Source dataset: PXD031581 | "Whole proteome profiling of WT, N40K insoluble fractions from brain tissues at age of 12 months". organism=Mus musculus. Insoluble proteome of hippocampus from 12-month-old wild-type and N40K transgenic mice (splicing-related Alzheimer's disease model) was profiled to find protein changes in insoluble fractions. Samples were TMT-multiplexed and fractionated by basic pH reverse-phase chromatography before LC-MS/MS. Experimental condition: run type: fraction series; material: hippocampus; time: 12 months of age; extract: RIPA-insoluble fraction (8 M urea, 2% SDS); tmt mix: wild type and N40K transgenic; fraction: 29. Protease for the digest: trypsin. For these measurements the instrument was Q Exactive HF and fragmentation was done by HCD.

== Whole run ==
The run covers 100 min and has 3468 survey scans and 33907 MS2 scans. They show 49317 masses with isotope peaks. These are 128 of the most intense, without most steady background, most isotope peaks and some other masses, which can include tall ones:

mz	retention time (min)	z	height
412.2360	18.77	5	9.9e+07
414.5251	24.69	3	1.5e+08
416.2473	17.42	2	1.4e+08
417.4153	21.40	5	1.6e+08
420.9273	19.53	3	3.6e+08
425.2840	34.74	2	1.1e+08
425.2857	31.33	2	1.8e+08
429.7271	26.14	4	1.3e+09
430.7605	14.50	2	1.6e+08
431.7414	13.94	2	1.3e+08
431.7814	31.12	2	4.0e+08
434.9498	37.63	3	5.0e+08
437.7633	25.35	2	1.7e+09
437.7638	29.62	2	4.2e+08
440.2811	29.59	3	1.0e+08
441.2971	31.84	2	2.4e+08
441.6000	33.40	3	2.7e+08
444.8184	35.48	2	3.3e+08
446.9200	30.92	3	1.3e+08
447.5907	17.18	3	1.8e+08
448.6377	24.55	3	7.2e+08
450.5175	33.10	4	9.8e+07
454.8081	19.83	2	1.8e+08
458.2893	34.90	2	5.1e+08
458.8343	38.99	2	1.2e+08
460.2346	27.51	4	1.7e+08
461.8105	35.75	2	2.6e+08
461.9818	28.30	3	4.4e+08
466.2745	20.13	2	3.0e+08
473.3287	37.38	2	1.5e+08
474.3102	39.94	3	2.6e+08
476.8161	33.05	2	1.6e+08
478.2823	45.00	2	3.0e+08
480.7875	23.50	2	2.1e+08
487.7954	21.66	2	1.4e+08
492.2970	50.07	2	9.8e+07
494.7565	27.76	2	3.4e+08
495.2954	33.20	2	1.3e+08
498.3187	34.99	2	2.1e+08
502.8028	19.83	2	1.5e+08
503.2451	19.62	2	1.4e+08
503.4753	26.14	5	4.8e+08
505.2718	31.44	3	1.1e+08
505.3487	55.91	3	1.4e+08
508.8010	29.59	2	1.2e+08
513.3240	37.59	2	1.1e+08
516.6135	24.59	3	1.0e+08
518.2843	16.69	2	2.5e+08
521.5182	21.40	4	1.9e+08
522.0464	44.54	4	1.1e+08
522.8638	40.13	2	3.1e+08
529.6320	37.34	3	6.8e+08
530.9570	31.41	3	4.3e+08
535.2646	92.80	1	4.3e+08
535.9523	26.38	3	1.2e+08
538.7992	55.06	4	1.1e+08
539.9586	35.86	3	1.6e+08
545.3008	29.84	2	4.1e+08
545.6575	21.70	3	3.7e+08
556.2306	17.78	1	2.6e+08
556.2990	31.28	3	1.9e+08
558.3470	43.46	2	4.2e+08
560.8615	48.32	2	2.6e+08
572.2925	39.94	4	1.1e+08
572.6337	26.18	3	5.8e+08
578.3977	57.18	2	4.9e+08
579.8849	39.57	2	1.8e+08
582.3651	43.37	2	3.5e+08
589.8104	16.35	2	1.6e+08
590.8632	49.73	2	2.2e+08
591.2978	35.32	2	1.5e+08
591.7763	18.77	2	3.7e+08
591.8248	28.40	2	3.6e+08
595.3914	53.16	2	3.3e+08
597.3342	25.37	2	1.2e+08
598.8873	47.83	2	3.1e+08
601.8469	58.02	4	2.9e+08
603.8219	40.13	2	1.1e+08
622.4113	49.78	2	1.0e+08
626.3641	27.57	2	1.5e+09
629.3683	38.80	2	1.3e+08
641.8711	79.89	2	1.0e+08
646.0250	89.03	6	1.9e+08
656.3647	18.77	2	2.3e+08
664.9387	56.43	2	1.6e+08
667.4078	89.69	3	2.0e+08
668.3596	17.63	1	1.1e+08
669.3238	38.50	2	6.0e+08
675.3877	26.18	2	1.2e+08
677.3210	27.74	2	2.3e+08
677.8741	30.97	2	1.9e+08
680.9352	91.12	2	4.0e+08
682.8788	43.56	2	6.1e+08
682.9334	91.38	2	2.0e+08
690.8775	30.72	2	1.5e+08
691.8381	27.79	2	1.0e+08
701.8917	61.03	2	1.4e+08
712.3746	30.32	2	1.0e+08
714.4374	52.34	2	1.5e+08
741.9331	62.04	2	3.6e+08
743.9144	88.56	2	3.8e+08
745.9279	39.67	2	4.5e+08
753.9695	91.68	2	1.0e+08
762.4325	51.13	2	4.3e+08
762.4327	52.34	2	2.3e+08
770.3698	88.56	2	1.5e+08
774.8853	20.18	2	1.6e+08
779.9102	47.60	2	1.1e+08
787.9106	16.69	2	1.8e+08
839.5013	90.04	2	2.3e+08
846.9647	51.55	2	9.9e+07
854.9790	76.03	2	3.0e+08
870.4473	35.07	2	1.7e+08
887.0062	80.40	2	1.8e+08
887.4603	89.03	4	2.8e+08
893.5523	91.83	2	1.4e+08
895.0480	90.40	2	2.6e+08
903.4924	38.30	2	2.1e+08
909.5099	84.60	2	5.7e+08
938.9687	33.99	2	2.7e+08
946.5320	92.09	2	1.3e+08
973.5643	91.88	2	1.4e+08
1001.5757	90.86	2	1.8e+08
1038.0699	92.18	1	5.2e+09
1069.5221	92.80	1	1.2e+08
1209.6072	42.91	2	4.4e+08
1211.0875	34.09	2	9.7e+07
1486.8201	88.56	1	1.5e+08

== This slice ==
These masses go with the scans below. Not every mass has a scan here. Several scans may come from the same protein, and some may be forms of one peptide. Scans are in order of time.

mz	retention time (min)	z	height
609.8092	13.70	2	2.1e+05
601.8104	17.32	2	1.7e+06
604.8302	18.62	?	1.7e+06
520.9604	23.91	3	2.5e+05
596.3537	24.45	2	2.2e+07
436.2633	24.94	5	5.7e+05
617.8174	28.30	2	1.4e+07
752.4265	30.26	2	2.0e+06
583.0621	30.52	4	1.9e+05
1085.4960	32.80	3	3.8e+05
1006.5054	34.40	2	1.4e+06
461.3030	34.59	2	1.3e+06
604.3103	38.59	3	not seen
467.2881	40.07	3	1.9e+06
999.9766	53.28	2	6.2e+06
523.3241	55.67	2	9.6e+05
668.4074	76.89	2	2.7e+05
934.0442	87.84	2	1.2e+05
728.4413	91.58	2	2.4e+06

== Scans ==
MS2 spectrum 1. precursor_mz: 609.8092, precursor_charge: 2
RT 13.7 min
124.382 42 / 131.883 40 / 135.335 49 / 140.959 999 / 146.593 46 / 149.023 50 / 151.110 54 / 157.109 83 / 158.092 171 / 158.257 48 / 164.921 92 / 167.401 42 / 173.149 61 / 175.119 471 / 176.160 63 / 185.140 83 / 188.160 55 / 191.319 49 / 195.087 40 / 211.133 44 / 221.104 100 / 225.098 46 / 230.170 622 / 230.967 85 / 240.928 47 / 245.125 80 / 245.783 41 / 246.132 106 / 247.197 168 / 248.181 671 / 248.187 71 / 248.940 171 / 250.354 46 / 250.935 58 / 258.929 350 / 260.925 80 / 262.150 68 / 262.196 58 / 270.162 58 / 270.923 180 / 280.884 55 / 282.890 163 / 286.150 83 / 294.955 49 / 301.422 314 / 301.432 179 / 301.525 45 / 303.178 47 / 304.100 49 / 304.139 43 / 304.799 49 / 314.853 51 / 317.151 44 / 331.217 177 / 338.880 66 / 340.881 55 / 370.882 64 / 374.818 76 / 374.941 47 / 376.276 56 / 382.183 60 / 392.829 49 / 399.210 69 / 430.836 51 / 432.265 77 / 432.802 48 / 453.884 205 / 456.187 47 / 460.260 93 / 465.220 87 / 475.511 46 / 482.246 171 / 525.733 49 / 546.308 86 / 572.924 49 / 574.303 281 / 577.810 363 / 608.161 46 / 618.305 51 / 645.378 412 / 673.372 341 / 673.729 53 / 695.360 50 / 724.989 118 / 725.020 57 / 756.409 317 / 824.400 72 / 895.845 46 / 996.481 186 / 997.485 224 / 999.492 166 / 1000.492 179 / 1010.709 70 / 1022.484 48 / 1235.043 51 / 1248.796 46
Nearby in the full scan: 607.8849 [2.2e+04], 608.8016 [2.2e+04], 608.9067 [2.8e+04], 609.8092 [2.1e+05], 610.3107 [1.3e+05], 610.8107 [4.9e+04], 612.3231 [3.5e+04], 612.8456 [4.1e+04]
Suggested sequence: [+229.1629]-TENVM[+15.9949]HSR
Conf.: almost certain, 99%
From: G protein-regulated inducer of neurite outgrowth 1 (Gprin1, Q3UNH4)
Peak labels:
157.109,y(1)-H2O
158.092,y(1)-NH3
175.119,y(1)
230.170,whole tag
245.125,y(2)-NH3
262.150,y(2)
331.217,b(1)
382.183,y(3)-NH3
399.210,y(3)
432.265,a(2)
460.260,b(2)
482.246,y(4)-CH4SO
546.308,a(3)
574.303,b(3)
577.810,parent-CH4SO²⁺
645.378,a(4)
673.372,b(4)
695.360,y(6)-CH4SO
756.409,b(5)-CH4SO
824.400,y(7)-CH4SO

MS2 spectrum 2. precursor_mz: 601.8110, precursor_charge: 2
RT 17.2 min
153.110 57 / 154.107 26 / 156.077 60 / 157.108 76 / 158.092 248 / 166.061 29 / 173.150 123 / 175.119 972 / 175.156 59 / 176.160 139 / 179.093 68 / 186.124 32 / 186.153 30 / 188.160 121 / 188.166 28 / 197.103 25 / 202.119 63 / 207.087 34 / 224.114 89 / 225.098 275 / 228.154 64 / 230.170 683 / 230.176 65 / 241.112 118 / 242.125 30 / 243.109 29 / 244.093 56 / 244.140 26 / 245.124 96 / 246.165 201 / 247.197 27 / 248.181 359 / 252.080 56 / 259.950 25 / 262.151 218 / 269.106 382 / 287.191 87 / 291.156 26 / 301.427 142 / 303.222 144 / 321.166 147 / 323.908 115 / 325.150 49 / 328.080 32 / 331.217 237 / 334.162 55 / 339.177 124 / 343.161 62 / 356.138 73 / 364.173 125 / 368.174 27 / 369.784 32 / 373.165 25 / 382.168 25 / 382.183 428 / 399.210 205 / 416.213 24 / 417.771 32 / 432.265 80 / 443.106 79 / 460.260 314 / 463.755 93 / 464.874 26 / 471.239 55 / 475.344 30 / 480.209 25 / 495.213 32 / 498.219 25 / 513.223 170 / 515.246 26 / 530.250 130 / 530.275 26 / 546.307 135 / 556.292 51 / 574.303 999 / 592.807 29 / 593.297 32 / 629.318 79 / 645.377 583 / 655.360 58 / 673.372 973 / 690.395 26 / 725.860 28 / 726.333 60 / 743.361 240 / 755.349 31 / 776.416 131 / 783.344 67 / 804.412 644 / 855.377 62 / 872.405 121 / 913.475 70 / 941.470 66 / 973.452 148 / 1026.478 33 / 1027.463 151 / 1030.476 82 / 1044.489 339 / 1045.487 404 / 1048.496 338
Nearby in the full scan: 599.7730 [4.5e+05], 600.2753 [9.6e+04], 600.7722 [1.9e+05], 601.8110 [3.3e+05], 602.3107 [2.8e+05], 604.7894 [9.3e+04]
Compared with scan 1, this peptide measures about 16.00 Da lighter. Shared peaks include that scan's b(1), b(2), b(3), b(4), y(1), y(2) and y(3).
Suggested sequence: [+229.1629]-TENVMHSR
Conf.: almost certain, 99%
From: G protein-regulated inducer of neurite outgrowth 1 (Gprin1, Q3UNH4)
Peak labels:
157.108,y(1)-H2O
158.092,y(1)-NH3
175.119,y(1)
197.103,internal HS-CO
207.087,internal HS-H2O
225.098,internal HS
230.170,whole tag
241.112,internal MH-CO
244.093,internal EN
244.140,y(2)-H2O
245.124,y(2)-NH3
262.151,y(2)
269.106,internal MH
303.222,a(1)
325.150,internal ENV-H2O
331.217,b(1)
343.161,internal ENV
356.138,internal MHS
368.174,internal VMH
382.183,y(3)-NH3
399.210,y(3)
432.265,a(2)
460.260,b(2)
471.239,b(6)²⁺
513.223,y(4)-NH3
530.250,y(4)
546.307,a(3)
556.292,b(3)-H2O
574.303,b(3)
592.807,parent-H2O²⁺
593.297,parent-NH3²⁺
629.318,y(5)
645.377,a(4)
655.360,b(4)-H2O
673.372,b(4)
726.333,y(6)-NH3
743.361,y(6)
776.416,a(5)
804.412,b(5)
855.377,y(7)-NH3
872.405,y(7)
913.475,a(6)
941.470,b(6)

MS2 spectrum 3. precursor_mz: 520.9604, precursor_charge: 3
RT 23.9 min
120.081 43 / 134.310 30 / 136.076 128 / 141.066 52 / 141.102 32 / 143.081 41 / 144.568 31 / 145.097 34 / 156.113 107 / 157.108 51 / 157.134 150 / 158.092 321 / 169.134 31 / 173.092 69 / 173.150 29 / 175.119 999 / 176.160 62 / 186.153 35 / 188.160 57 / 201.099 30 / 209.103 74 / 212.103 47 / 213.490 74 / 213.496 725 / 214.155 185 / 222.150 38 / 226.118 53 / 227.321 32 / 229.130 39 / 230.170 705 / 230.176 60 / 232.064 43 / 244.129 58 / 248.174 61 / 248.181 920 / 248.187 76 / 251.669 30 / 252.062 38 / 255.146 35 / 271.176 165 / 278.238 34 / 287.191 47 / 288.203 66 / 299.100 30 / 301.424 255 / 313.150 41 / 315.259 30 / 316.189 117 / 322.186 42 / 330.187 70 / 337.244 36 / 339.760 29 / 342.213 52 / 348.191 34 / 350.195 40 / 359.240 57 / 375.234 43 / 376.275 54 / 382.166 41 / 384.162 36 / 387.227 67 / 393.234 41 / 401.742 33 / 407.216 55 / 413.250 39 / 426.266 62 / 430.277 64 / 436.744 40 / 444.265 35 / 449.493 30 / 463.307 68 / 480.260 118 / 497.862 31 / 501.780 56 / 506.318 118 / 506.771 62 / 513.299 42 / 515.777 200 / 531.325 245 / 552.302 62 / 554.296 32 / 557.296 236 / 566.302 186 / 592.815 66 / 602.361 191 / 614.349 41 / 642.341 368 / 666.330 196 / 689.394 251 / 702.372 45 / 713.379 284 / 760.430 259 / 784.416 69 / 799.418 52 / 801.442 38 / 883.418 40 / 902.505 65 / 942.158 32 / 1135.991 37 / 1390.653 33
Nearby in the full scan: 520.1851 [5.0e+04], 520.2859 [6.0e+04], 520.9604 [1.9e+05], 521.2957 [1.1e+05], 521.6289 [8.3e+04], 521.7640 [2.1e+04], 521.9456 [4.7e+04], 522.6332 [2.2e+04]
Suggested sequence: [+229.1629]-GRSEAAASATAALR
Conf.: almost certain, 99%
From: Junction-mediating and -regulatory protein (Jmy, Q9QXM1)
Peak labels:
143.081,internal AA
145.097,internal AT-CO
157.108,y(1)-H2O
158.092,y(1)-NH3
173.092,internal AT
175.119,y(1)
222.150,b(2)²⁺
226.118,internal ATA-H2O
230.170,whole tag
244.129,internal ATA
271.176,y(2)-NH3
287.191,b(1)
288.203,y(2)
330.187,b(4)²⁺
342.213,y(3)-NH3
359.240,y(3)
413.250,y(4)-NH3
426.266,b(2)-NH3
430.277,y(4)
436.744,b(7)²⁺
480.260,b(8)²⁺
506.771,b(9)-H2O²⁺
513.299,b(3)-NH3
515.777,b(9)²⁺
531.325,y(5)
557.296,b(10)-H2O²⁺
566.302,b(10)²⁺
592.815,b(11)-H2O²⁺
602.361,y(6)
642.341,b(4)-NH3
689.394,y(7)
713.379,b(5)-NH3
760.430,y(8)
784.416,b(6)-NH3
801.442,b(6)
902.505,y(10)

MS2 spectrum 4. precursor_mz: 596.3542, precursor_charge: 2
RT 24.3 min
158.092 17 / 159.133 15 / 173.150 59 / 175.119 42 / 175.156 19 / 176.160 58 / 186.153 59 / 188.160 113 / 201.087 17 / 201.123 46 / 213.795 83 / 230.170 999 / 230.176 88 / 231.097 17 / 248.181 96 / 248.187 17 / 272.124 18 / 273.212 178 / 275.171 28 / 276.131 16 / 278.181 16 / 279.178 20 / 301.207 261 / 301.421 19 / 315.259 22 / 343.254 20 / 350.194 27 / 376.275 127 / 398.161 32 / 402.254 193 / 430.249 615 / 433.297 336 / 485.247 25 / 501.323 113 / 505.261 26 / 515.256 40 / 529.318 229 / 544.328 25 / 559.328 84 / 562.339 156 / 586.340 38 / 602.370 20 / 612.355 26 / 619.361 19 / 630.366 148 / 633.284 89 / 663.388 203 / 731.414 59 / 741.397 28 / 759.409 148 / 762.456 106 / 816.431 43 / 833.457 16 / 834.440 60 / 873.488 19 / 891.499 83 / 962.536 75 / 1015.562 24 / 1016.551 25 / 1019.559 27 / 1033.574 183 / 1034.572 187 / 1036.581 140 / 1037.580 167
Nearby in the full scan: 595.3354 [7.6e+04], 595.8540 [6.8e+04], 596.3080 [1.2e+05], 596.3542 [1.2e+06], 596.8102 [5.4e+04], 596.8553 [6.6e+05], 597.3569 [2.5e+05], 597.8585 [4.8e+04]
Suggested sequence: [+229.1629]-AEVTEGK[+229.1629]
Conf.: almost certain, 99%
From: G protein-regulated inducer of neurite outgrowth 1 (Gprin1, Q3UNH4)
Peak labels:
201.123,internal VT
230.170,whole tag
231.097,internal TE
273.212,a(1)
301.207,b(1)
376.275,y(1)
402.254,a(2)
430.249,b(2)
433.297,y(2)
501.323,a(3)
529.318,b(3)
544.328,y(3)-H2O
562.339,y(3)
602.370,a(4)
612.355,b(4)-H2O
630.366,b(4)
663.388,y(4)
731.414,a(5)
741.397,b(5)-H2O
759.409,b(5)
762.456,y(5)
816.431,b(6)
873.488,y(6)-H2O
891.499,y(6)

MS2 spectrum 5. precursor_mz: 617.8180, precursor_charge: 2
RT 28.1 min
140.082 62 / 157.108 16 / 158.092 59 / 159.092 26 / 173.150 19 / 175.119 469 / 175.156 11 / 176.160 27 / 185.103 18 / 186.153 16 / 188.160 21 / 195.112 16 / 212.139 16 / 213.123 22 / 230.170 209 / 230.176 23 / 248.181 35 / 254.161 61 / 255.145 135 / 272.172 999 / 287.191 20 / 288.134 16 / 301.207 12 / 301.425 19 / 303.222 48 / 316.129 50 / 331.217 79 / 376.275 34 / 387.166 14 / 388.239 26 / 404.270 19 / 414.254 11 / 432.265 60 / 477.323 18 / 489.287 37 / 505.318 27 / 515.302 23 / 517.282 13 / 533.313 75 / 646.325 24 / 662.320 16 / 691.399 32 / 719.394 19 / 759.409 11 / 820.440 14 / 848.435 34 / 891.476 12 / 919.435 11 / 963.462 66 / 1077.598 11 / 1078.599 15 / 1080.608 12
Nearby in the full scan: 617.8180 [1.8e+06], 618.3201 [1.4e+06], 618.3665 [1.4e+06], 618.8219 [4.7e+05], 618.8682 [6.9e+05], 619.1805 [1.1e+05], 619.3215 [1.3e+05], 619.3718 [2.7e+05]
Suggested sequence: [+229.1629]-TTTWEDPR
Conf.: almost certain, 99%
From: E3 ubiquitin-protein ligase NEDD4-like (Nedd4l, Q8CFI0)
Peak labels:
157.108,y(1)-H2O
158.092,y(1)-NH3
159.092,imm W
175.119,y(1)
230.170,whole tag
254.161,y(2)-H2O
255.145,y(2)-NH3
272.172,y(2)
288.134,internal TW
303.222,a(1)
316.129,internal WE
331.217,b(1)
404.270,a(2)
414.254,b(2)-H2O
432.265,b(2)
505.318,a(3)
515.302,b(3)-H2O
533.313,b(3)
691.399,a(4)
719.394,b(4)
820.440,a(5)
848.435,b(5)
963.462,b(6)

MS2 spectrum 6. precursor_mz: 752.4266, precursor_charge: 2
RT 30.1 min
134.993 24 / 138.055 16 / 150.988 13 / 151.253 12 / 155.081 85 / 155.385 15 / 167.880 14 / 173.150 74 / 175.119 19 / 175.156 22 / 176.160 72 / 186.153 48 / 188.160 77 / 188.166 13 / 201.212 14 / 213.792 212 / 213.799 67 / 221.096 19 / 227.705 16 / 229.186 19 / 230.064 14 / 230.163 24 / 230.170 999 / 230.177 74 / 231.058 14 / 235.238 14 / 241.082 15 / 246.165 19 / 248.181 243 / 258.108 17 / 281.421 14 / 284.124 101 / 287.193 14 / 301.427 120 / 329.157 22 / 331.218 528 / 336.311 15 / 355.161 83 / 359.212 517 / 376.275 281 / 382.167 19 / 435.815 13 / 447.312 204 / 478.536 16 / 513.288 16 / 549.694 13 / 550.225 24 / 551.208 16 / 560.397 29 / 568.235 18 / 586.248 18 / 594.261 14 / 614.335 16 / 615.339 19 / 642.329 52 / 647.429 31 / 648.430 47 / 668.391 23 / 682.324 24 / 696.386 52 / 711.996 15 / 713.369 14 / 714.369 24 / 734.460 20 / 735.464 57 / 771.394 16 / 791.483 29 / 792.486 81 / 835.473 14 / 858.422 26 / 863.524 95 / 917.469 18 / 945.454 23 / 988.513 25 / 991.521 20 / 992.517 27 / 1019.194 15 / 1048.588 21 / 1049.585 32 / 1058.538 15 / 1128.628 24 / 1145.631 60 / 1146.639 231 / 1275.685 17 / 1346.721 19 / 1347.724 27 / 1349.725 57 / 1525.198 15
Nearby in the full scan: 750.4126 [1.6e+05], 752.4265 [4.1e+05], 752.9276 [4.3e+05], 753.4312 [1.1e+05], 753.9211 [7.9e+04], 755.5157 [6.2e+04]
Suggested sequence: [+229.1629]-EPGEAGSSIAK[+229.1629]
Conf.: almost certain, 99%
From: Tubulin-specific chaperone D (Tbcd, Q8BYA0)
Peak labels:
230.170,whole tag
258.108,internal GEA
284.124,internal PGE
331.218,a(1)
355.161,internal PGEA
359.212,b(1)
376.275,y(1)
447.312,y(2)
513.288,b(3)
560.397,y(3)
614.335,a(4)
642.329,b(4)
647.429,y(4)
713.369,b(5)
734.460,y(5)
791.483,y(6)
1048.588,y(9)
1145.631,y(10)

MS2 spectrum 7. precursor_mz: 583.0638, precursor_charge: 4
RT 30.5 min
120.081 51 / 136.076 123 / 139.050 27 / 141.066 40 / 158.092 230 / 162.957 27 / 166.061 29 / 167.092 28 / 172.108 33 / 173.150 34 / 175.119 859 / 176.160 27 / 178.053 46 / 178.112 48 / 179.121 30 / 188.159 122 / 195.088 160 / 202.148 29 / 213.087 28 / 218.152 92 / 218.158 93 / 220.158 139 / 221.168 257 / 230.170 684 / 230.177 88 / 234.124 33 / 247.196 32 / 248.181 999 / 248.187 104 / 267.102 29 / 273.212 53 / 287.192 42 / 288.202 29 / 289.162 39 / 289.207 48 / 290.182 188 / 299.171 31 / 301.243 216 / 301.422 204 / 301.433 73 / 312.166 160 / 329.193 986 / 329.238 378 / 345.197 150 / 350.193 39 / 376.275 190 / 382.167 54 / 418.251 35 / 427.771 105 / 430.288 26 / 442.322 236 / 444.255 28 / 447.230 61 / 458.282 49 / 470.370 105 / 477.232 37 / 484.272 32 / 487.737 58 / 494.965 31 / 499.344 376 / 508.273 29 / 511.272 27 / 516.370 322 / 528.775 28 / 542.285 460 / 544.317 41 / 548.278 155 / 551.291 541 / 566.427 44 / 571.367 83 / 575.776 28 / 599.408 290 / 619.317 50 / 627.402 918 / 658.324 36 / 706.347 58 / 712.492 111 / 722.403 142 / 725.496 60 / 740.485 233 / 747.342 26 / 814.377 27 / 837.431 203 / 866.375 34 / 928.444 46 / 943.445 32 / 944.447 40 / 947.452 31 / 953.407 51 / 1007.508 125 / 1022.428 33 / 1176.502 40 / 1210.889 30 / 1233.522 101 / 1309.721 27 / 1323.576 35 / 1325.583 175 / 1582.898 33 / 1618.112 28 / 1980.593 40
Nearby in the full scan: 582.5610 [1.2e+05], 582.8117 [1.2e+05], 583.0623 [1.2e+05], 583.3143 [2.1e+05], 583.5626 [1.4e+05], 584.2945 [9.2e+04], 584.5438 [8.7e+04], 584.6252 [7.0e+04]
Suggested sequence: not identified

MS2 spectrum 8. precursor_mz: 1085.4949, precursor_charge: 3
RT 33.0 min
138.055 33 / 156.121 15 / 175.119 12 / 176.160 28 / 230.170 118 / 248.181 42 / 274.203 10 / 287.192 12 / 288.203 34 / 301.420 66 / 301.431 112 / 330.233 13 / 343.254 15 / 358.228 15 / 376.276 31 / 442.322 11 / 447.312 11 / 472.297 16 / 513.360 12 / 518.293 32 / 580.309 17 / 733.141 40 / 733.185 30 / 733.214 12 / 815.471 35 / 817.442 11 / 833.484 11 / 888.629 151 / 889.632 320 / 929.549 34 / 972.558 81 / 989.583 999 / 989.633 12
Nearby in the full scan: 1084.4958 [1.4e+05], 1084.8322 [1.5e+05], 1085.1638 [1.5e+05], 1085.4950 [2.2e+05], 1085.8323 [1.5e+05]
Suggested sequence: none found

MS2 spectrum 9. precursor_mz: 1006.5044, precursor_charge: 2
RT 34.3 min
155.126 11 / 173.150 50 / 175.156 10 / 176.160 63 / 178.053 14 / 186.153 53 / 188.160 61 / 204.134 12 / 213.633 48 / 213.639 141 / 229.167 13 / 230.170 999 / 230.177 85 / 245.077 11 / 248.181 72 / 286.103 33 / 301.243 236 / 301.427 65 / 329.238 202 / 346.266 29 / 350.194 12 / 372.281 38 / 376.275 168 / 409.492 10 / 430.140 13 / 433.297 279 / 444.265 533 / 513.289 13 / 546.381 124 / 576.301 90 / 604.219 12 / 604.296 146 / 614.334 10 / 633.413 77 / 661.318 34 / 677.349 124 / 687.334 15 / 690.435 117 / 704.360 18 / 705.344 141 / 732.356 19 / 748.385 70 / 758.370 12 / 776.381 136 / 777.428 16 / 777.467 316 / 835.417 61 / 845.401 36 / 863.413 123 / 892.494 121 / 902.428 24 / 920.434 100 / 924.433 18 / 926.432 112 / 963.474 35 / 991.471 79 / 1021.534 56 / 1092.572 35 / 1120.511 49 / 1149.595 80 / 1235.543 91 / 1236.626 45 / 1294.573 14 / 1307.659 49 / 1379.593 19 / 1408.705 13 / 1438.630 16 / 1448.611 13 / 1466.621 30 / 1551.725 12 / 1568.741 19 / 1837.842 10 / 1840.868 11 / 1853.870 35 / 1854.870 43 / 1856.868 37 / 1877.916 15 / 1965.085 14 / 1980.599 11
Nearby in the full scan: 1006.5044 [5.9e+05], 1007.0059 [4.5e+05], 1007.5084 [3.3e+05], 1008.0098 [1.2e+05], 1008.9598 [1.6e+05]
Suggested sequence: [+229.1629]-VDC[+57.0215]TASGAEN[+0.9840]SGSLGK[+229.1629]
Conf.: almost certain, 99%
From: G protein-regulated inducer of neurite outgrowth 1 (Gprin1, Q3UNH4)
Peak labels:
230.170,whole tag
245.077,internal EN[+0.9840]
301.243,a(1)
329.238,b(1)
376.275,y(1)
433.297,y(2)
444.265,b(2)
546.381,y(3)
576.301,a(3)
604.296,b(3)
633.413,y(4)
677.349,a(4)
687.334,b(4)-H2O
690.435,y(5)
705.344,b(4)
748.385,a(5)
758.370,b(5)-H2O
776.381,b(5)
777.467,y(6)
835.417,a(6)
845.401,b(6)-H2O
863.413,b(6)
892.494,y(7)
902.428,b(7)-H2O
920.434,b(7)
963.474,a(8)
991.471,b(8)
1021.534,y(8)
1092.572,y(9)
1120.511,b(9)
1149.595,y(10)
1235.543,b(10)
1236.626,y(11)
1307.659,y(12)
1379.593,b(12)
1408.705,y(13)
1438.630,a(13)
1448.611,b(13)-H2O
1466.621,b(13)
1551.725,y(14)-NH3
1568.741,y(14)

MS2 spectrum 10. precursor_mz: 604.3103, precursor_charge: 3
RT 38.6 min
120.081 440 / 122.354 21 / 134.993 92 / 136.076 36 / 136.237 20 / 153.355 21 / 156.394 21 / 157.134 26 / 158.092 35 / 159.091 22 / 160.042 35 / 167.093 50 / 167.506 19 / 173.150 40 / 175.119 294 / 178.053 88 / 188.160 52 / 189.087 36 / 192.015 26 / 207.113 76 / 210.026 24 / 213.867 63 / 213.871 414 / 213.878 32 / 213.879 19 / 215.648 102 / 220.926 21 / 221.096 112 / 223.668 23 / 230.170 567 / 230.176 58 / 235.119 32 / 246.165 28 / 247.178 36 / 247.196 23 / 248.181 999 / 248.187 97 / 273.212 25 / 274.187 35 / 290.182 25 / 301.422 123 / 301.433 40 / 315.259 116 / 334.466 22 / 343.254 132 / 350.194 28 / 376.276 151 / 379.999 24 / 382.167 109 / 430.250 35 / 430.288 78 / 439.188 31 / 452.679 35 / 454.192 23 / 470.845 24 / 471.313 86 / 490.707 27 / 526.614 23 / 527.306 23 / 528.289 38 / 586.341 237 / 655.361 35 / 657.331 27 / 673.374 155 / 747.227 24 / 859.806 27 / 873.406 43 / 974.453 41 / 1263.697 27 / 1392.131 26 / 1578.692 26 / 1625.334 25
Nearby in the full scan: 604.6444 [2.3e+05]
Suggested sequence: [+229.1629]-IQDSFTSEEDRVR
Conf.: almost certain, 99%
From: Partitioning defective 3 homolog (Pard3, Q99NH2)
Peak labels:
120.081,imm F
158.092,y(1)-NH3
175.119,y(1)
215.648,y(3)²⁺
230.170,whole tag
274.187,y(2)
315.259,a(1)
343.254,b(1)
430.288,y(3)
471.313,b(2)
527.306,y(4)-H2O
528.289,y(4)-NH3
586.341,b(3)
655.361,b(4)-H2O
657.331,y(5)-NH3
673.374,b(4)
873.406,y(7)-NH3
974.453,y(8)-NH3

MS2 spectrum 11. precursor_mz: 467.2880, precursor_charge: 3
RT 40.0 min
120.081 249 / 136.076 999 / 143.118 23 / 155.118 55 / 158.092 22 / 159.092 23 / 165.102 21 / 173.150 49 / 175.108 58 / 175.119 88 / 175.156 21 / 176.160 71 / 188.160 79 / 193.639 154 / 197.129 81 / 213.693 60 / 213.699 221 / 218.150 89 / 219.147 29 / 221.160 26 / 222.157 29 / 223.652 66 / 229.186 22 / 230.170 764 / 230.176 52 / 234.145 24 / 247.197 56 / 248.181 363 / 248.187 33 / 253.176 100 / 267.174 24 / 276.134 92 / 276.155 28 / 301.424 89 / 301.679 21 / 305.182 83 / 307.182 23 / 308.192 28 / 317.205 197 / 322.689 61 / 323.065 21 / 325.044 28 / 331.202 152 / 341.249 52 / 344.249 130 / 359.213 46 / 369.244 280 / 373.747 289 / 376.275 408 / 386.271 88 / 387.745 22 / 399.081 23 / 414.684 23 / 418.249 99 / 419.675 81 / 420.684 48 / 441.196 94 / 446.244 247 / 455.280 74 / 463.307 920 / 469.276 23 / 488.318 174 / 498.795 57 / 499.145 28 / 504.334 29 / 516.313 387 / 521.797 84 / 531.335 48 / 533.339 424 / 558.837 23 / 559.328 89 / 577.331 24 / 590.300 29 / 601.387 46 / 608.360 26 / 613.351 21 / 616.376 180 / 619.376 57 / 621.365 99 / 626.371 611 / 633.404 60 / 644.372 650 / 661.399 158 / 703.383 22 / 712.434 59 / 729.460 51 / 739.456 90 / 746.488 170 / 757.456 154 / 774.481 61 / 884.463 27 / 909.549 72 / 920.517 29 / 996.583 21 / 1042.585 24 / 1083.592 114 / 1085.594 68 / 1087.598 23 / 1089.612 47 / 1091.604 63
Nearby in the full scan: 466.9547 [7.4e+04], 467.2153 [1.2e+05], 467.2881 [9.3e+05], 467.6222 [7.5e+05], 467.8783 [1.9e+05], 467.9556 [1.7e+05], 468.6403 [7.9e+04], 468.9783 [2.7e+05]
Suggested sequence: [+229.1629]-RFQIYSK[+229.1629]
Conf.: almost certain, 99%
From: Unconventional myosin-IXa (Myo9a, Q8C170)
Peak labels:
120.081,imm F
136.076,imm Y
193.639,b(1)²⁺
230.170,whole tag
267.174,b(2)²⁺
276.134,internal FQ
322.689,b(3)-NH3²⁺
331.202,b(3)²⁺
376.275,y(1)
386.271,b(1)
387.745,b(4)²⁺
463.307,y(2)
469.276,b(5)²⁺
516.313,b(2)-NH3
533.339,b(2)
608.360,y(3)-H2O
626.371,y(3)
633.404,a(3)
644.372,b(3)-NH3
661.399,b(3)
739.456,y(4)
746.488,a(4)
757.456,b(4)-NH3
774.481,b(4)
920.517,b(5)-NH3

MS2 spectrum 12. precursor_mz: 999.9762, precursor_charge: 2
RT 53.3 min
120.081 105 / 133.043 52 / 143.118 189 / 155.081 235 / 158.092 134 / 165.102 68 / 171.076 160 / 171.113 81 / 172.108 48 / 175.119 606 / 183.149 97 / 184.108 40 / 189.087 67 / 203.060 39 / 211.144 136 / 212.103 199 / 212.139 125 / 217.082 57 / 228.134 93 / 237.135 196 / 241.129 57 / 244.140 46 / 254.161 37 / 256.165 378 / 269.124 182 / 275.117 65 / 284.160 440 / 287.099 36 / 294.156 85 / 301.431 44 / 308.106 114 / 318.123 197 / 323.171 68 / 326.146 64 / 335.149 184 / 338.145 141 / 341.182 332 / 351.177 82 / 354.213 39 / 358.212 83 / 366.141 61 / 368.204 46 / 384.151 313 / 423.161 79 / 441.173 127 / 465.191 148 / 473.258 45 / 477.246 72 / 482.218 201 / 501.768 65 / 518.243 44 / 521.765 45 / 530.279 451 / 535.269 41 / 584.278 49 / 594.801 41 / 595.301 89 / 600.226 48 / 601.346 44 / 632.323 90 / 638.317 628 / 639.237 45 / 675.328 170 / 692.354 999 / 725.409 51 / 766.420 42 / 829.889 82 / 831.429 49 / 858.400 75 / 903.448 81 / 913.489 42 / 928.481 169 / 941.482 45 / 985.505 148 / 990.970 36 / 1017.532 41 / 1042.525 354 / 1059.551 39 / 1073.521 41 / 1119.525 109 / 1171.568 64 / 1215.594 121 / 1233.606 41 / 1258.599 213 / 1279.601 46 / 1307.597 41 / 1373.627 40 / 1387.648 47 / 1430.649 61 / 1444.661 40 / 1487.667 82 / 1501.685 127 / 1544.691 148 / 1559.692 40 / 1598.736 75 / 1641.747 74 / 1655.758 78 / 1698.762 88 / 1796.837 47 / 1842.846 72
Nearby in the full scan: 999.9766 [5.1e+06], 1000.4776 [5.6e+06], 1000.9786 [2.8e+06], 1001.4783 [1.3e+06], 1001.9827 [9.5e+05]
Suggested sequence: [+42.0106]-AGLGPGGGDSEGGPRPLFC[+57.0215]R
Conf.: almost certain, 99%
From: Protein kinase C gamma type (Prkcg, P63318)
Peak labels:
120.081,imm F
133.043,imm C(cam)
143.118,internal GL-CO
155.081,internal GP
158.092,y(1)-NH3
171.076,b(2)
171.113,internal GL
175.119,y(1)
183.149,internal PL-CO
189.087,internal SE-CO
211.144,internal PL
212.103,internal GPG
217.082,internal SE
228.134,internal GLG
254.161,internal PR
256.165,a(3)
269.124,internal GPGG
284.160,b(3)
287.099,internal GGGD
308.106,internal FC[+57.0215]
318.123,y(2)-NH3
323.171,b(4)-H2O
335.149,y(2)
341.182,b(4)
358.212,internal PLF
368.204,internal GGPR
384.151,internal PGGGD
465.191,y(3)-NH3
477.246,b(6)-H2O
482.218,y(3)
518.243,internal PLFC[+57.0215]
594.801,y(10)²⁺
595.301,y(4)
638.317,y(11)²⁺
675.328,y(5)-NH3
692.354,y(5)
829.889,y(16)²⁺
831.429,y(6)-NH3
858.400,y(17)²⁺
928.481,y(7)-NH3
985.505,y(8)-NH3
990.970,parent-H2O²⁺
1042.525,y(9)-NH3
1059.551,y(9)
1171.568,y(10)-NH3
1258.599,y(11)-NH3
1279.601,a(15)
1307.597,b(15)
1373.627,y(12)-NH3
1430.649,y(13)-NH3
1487.667,y(14)-NH3
1544.691,y(15)-NH3
1641.747,y(16)-NH3
1698.762,y(17)-NH3

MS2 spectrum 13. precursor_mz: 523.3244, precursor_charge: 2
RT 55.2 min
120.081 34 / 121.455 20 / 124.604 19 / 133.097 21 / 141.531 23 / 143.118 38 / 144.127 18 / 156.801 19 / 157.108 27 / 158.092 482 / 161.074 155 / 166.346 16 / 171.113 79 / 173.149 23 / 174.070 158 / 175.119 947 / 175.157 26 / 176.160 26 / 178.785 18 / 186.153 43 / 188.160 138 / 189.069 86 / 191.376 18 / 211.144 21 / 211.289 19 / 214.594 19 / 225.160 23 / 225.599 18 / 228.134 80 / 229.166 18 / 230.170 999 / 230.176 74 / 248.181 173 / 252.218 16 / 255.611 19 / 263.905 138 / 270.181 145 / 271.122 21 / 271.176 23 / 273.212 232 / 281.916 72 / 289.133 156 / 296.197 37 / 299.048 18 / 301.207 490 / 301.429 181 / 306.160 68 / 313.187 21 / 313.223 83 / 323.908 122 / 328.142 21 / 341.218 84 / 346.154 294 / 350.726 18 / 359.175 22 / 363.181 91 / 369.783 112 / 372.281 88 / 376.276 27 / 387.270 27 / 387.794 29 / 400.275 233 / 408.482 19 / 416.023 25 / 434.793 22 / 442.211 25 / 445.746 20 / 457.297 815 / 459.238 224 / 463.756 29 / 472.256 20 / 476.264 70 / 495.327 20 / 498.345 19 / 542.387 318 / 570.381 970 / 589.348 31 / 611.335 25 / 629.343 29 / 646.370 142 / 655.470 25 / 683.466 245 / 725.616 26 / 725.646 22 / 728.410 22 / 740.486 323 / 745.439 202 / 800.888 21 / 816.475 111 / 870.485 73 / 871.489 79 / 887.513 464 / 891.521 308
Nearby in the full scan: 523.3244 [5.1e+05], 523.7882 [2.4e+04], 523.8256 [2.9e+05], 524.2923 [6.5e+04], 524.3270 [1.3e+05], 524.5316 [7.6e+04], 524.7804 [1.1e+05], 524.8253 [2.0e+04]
Suggested sequence: [+229.1629]-AVGLLGMR
Conf.: almost certain, 99%
From: IQ motif and SEC7 domain-containing protein 3 (Iqsec3, Q3TES0)
Peak labels:
143.118,internal GL-CO
157.108,y(1)-H2O
158.092,y(1)-NH3
161.074,internal GM-CO
171.113,internal GL
175.119,y(1)
189.069,internal GM
230.170,whole tag
270.181,internal VGL
273.212,a(1)
289.133,y(2)-NH3
301.207,b(1)
306.160,y(2)
341.218,internal GLLG
346.154,y(3)-NH3
363.181,y(3)
372.281,a(2)
400.275,b(2)
457.297,b(3)
459.238,y(4)-NH3
476.264,y(4)
542.387,a(4)
570.381,b(4)
589.348,y(5)
629.343,y(6)-NH3
646.370,y(6)
655.470,a(5)
683.466,b(5)
728.410,y(7)-NH3
740.486,b(6)
745.439,y(7)

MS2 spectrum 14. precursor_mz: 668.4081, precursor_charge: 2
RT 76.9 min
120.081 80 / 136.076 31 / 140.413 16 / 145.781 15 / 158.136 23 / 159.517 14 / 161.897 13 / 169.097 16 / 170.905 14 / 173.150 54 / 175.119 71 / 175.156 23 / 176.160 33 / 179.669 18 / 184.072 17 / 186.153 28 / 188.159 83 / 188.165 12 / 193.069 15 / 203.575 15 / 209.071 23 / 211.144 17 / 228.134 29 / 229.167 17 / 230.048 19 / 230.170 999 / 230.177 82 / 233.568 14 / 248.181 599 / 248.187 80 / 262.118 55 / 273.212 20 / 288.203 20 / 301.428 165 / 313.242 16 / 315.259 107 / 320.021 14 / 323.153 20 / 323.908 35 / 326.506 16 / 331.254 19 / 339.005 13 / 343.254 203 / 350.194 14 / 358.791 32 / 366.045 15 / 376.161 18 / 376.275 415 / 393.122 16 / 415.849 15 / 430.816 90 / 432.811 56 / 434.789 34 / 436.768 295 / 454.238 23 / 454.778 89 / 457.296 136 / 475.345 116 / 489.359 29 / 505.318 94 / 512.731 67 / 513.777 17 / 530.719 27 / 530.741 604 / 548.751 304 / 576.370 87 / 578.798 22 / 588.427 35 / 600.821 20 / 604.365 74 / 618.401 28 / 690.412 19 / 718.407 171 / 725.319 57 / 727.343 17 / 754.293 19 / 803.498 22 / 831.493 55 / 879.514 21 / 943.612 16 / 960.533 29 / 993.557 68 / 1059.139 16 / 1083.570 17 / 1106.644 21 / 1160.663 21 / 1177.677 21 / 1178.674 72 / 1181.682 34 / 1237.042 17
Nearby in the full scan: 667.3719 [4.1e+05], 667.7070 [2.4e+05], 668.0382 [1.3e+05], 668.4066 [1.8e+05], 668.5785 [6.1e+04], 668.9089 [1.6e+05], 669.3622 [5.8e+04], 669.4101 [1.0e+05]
Suggested sequence: [+229.1629]-LNFNLEK[+229.1629]
Conf.: almost certain, 99%
From: Mitochondrial calcium uniporter regulator 1 (Mcur1, Q9CXD6)
Peak labels:
120.081,imm F
230.170,whole tag
315.259,a(1)
343.254,b(1)
376.161,internal NFN
376.275,y(1)
457.296,b(2)
505.318,y(2)
576.370,a(3)
604.365,b(3)
618.401,y(3)
690.412,a(4)
718.407,b(4)
803.498,a(5)
831.493,b(5)
879.514,y(5)
960.533,b(6)
993.557,y(6)

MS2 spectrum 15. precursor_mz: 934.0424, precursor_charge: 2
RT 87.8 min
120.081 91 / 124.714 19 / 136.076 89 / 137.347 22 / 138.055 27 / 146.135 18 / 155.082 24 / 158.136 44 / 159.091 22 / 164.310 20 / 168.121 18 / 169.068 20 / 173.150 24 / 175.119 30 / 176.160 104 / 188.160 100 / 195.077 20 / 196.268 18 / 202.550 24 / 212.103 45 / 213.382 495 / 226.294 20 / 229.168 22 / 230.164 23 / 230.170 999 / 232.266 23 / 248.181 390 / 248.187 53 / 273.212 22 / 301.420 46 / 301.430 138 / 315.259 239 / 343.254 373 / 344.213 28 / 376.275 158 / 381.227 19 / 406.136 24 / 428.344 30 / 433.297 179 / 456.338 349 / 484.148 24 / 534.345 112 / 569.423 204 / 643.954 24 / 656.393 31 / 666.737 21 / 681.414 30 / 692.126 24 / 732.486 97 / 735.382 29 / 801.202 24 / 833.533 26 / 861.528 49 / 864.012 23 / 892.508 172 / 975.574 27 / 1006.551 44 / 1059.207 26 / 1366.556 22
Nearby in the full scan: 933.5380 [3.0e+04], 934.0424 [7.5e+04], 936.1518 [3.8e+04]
Suggested sequence: [+229.1629]-IILYENPNFTGK[+229.1629]
Conf.: almost certain, 99%
From: Beta-crystallin B2 (Crybb2, P62696)
Peak labels:
120.081,imm F
136.076,imm Y
212.103,internal NP
230.170,whole tag
315.259,a(1)
343.254,b(1)
376.275,y(1)
428.344,a(2)
433.297,y(2)
456.338,b(2)
534.345,y(3)
569.423,b(3)
681.414,y(4)
732.486,b(4)
833.533,a(5)
861.528,b(5)
892.508,y(6)
975.574,b(6)
1006.551,y(7)

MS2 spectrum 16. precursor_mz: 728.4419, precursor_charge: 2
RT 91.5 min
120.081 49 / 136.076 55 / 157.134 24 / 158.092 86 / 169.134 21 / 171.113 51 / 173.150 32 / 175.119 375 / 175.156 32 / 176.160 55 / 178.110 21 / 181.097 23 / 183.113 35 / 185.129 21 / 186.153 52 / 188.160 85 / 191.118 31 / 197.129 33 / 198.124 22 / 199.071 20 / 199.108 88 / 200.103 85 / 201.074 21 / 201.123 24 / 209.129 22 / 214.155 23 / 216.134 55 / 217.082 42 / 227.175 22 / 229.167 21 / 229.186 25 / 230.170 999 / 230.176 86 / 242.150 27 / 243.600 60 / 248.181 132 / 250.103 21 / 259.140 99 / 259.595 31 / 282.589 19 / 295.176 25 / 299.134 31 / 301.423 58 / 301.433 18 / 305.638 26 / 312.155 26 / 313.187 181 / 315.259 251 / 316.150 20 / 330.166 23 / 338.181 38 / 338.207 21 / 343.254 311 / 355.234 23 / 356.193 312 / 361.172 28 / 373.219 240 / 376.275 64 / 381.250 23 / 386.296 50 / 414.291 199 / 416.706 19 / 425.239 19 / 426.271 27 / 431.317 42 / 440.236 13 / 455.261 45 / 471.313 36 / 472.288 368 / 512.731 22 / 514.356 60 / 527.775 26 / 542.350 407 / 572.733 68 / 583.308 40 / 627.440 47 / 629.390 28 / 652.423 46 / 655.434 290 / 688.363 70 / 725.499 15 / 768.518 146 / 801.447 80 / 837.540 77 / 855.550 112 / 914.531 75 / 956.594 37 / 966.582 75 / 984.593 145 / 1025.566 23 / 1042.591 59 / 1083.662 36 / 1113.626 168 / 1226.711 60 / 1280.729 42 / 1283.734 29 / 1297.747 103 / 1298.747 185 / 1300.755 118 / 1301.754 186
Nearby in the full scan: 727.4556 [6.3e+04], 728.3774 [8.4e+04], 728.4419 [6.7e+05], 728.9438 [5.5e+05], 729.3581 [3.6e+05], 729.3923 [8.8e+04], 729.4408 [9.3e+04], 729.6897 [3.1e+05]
Suggested sequence: [+229.1629]-LAQLLSEVPTR
Conf.: almost certain, 99%
From: UPF0606 protein KIAA1549 (Kiaa1549, Q68FD9)
Peak labels:
158.092,y(1)-NH3
169.134,internal VP-CO
171.113,internal PT-CO
175.119,y(1)
181.097,internal PT-H2O
183.113,internal LS-H2O
197.129,internal VP
199.071,internal SE-H2O
199.108,internal PT
200.103,internal AQ
201.123,internal LS
214.155,internal QL-CO
217.082,internal SE
227.175,internal LL
230.170,whole tag
242.150,internal QL
259.140,y(2)-NH3
312.155,internal LSE-H2O
313.187,internal AQL
315.259,a(1)
316.150,internal SEV
330.166,internal LSE
343.254,b(1)
355.234,internal QLL
356.193,y(3)-NH3
373.219,y(3)
386.296,a(2)
414.291,b(2)
426.271,internal AQLL
455.261,y(4)-NH3
472.288,y(4)
514.356,a(3)
542.350,b(3)
627.440,a(4)
655.434,b(4)
688.363,y(6)
768.518,b(5)
801.447,y(7)
837.540,b(6)-H2O
855.550,b(6)
914.531,y(8)
956.594,a(7)
966.582,b(7)-H2O
984.593,b(7)
1025.566,y(9)-NH3
1042.591,y(9)
1083.662,b(8)
1113.626,y(10)

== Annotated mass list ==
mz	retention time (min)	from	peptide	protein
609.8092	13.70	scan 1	[+229.1629]-TENVM[+15.9949]HSR	Gprin1
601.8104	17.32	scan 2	[+229.1629]-TENVMHSR	Gprin1
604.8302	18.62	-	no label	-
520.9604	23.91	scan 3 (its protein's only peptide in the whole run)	[+229.1629]-GRSEAAASATAALR	Jmy (rests on one peptide)
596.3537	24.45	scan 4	[+229.1629]-AEVTEGK[+229.1629]	Gprin1
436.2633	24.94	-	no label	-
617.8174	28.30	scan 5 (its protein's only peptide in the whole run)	[+229.1629]-TTTWEDPR	Nedd4l (rests on one peptide)
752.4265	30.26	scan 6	[+229.1629]-EPGEAGSSIAK[+229.1629]	Tbcd
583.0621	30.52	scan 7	no label	-
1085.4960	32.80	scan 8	no label	-
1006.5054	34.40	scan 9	[+229.1629]-VDC[+57.0215]TASGAEN[+0.9840]SGSLGK[+229.1629]	Gprin1
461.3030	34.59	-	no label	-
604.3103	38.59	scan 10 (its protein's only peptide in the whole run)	[+229.1629]-IQDSFTSEEDRVR	Pard3 (rests on one peptide)
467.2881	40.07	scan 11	[+229.1629]-RFQIYSK[+229.1629]	Myo9a
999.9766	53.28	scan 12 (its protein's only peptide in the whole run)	[+42.0106]-AGLGPGGGDSEGGPRPLFC[+57.0215]R	Prkcg (rests on one peptide)
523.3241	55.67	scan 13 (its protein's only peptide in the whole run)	[+229.1629]-AVGLLGMR	Iqsec3 (rests on one peptide)
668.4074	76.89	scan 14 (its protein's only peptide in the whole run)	[+229.1629]-LNFNLEK[+229.1629]	Mcur1 (rests on one peptide)
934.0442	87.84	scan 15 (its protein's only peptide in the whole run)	[+229.1629]-IILYENPNFTGK[+229.1629]	Crybb2 (rests on one peptide)
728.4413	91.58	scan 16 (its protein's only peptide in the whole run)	[+229.1629]-LAQLLSEVPTR	Kiaa1549 (rests on one peptide)

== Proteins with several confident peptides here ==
- Scans 1, 2, 4 and 9: 3 peptides of G protein-regulated inducer of neurite outgrowth 1 (Gprin1, Q3UNH4). These scans cover residues 154-169, 206-213 and 452-458 of its 932 residues.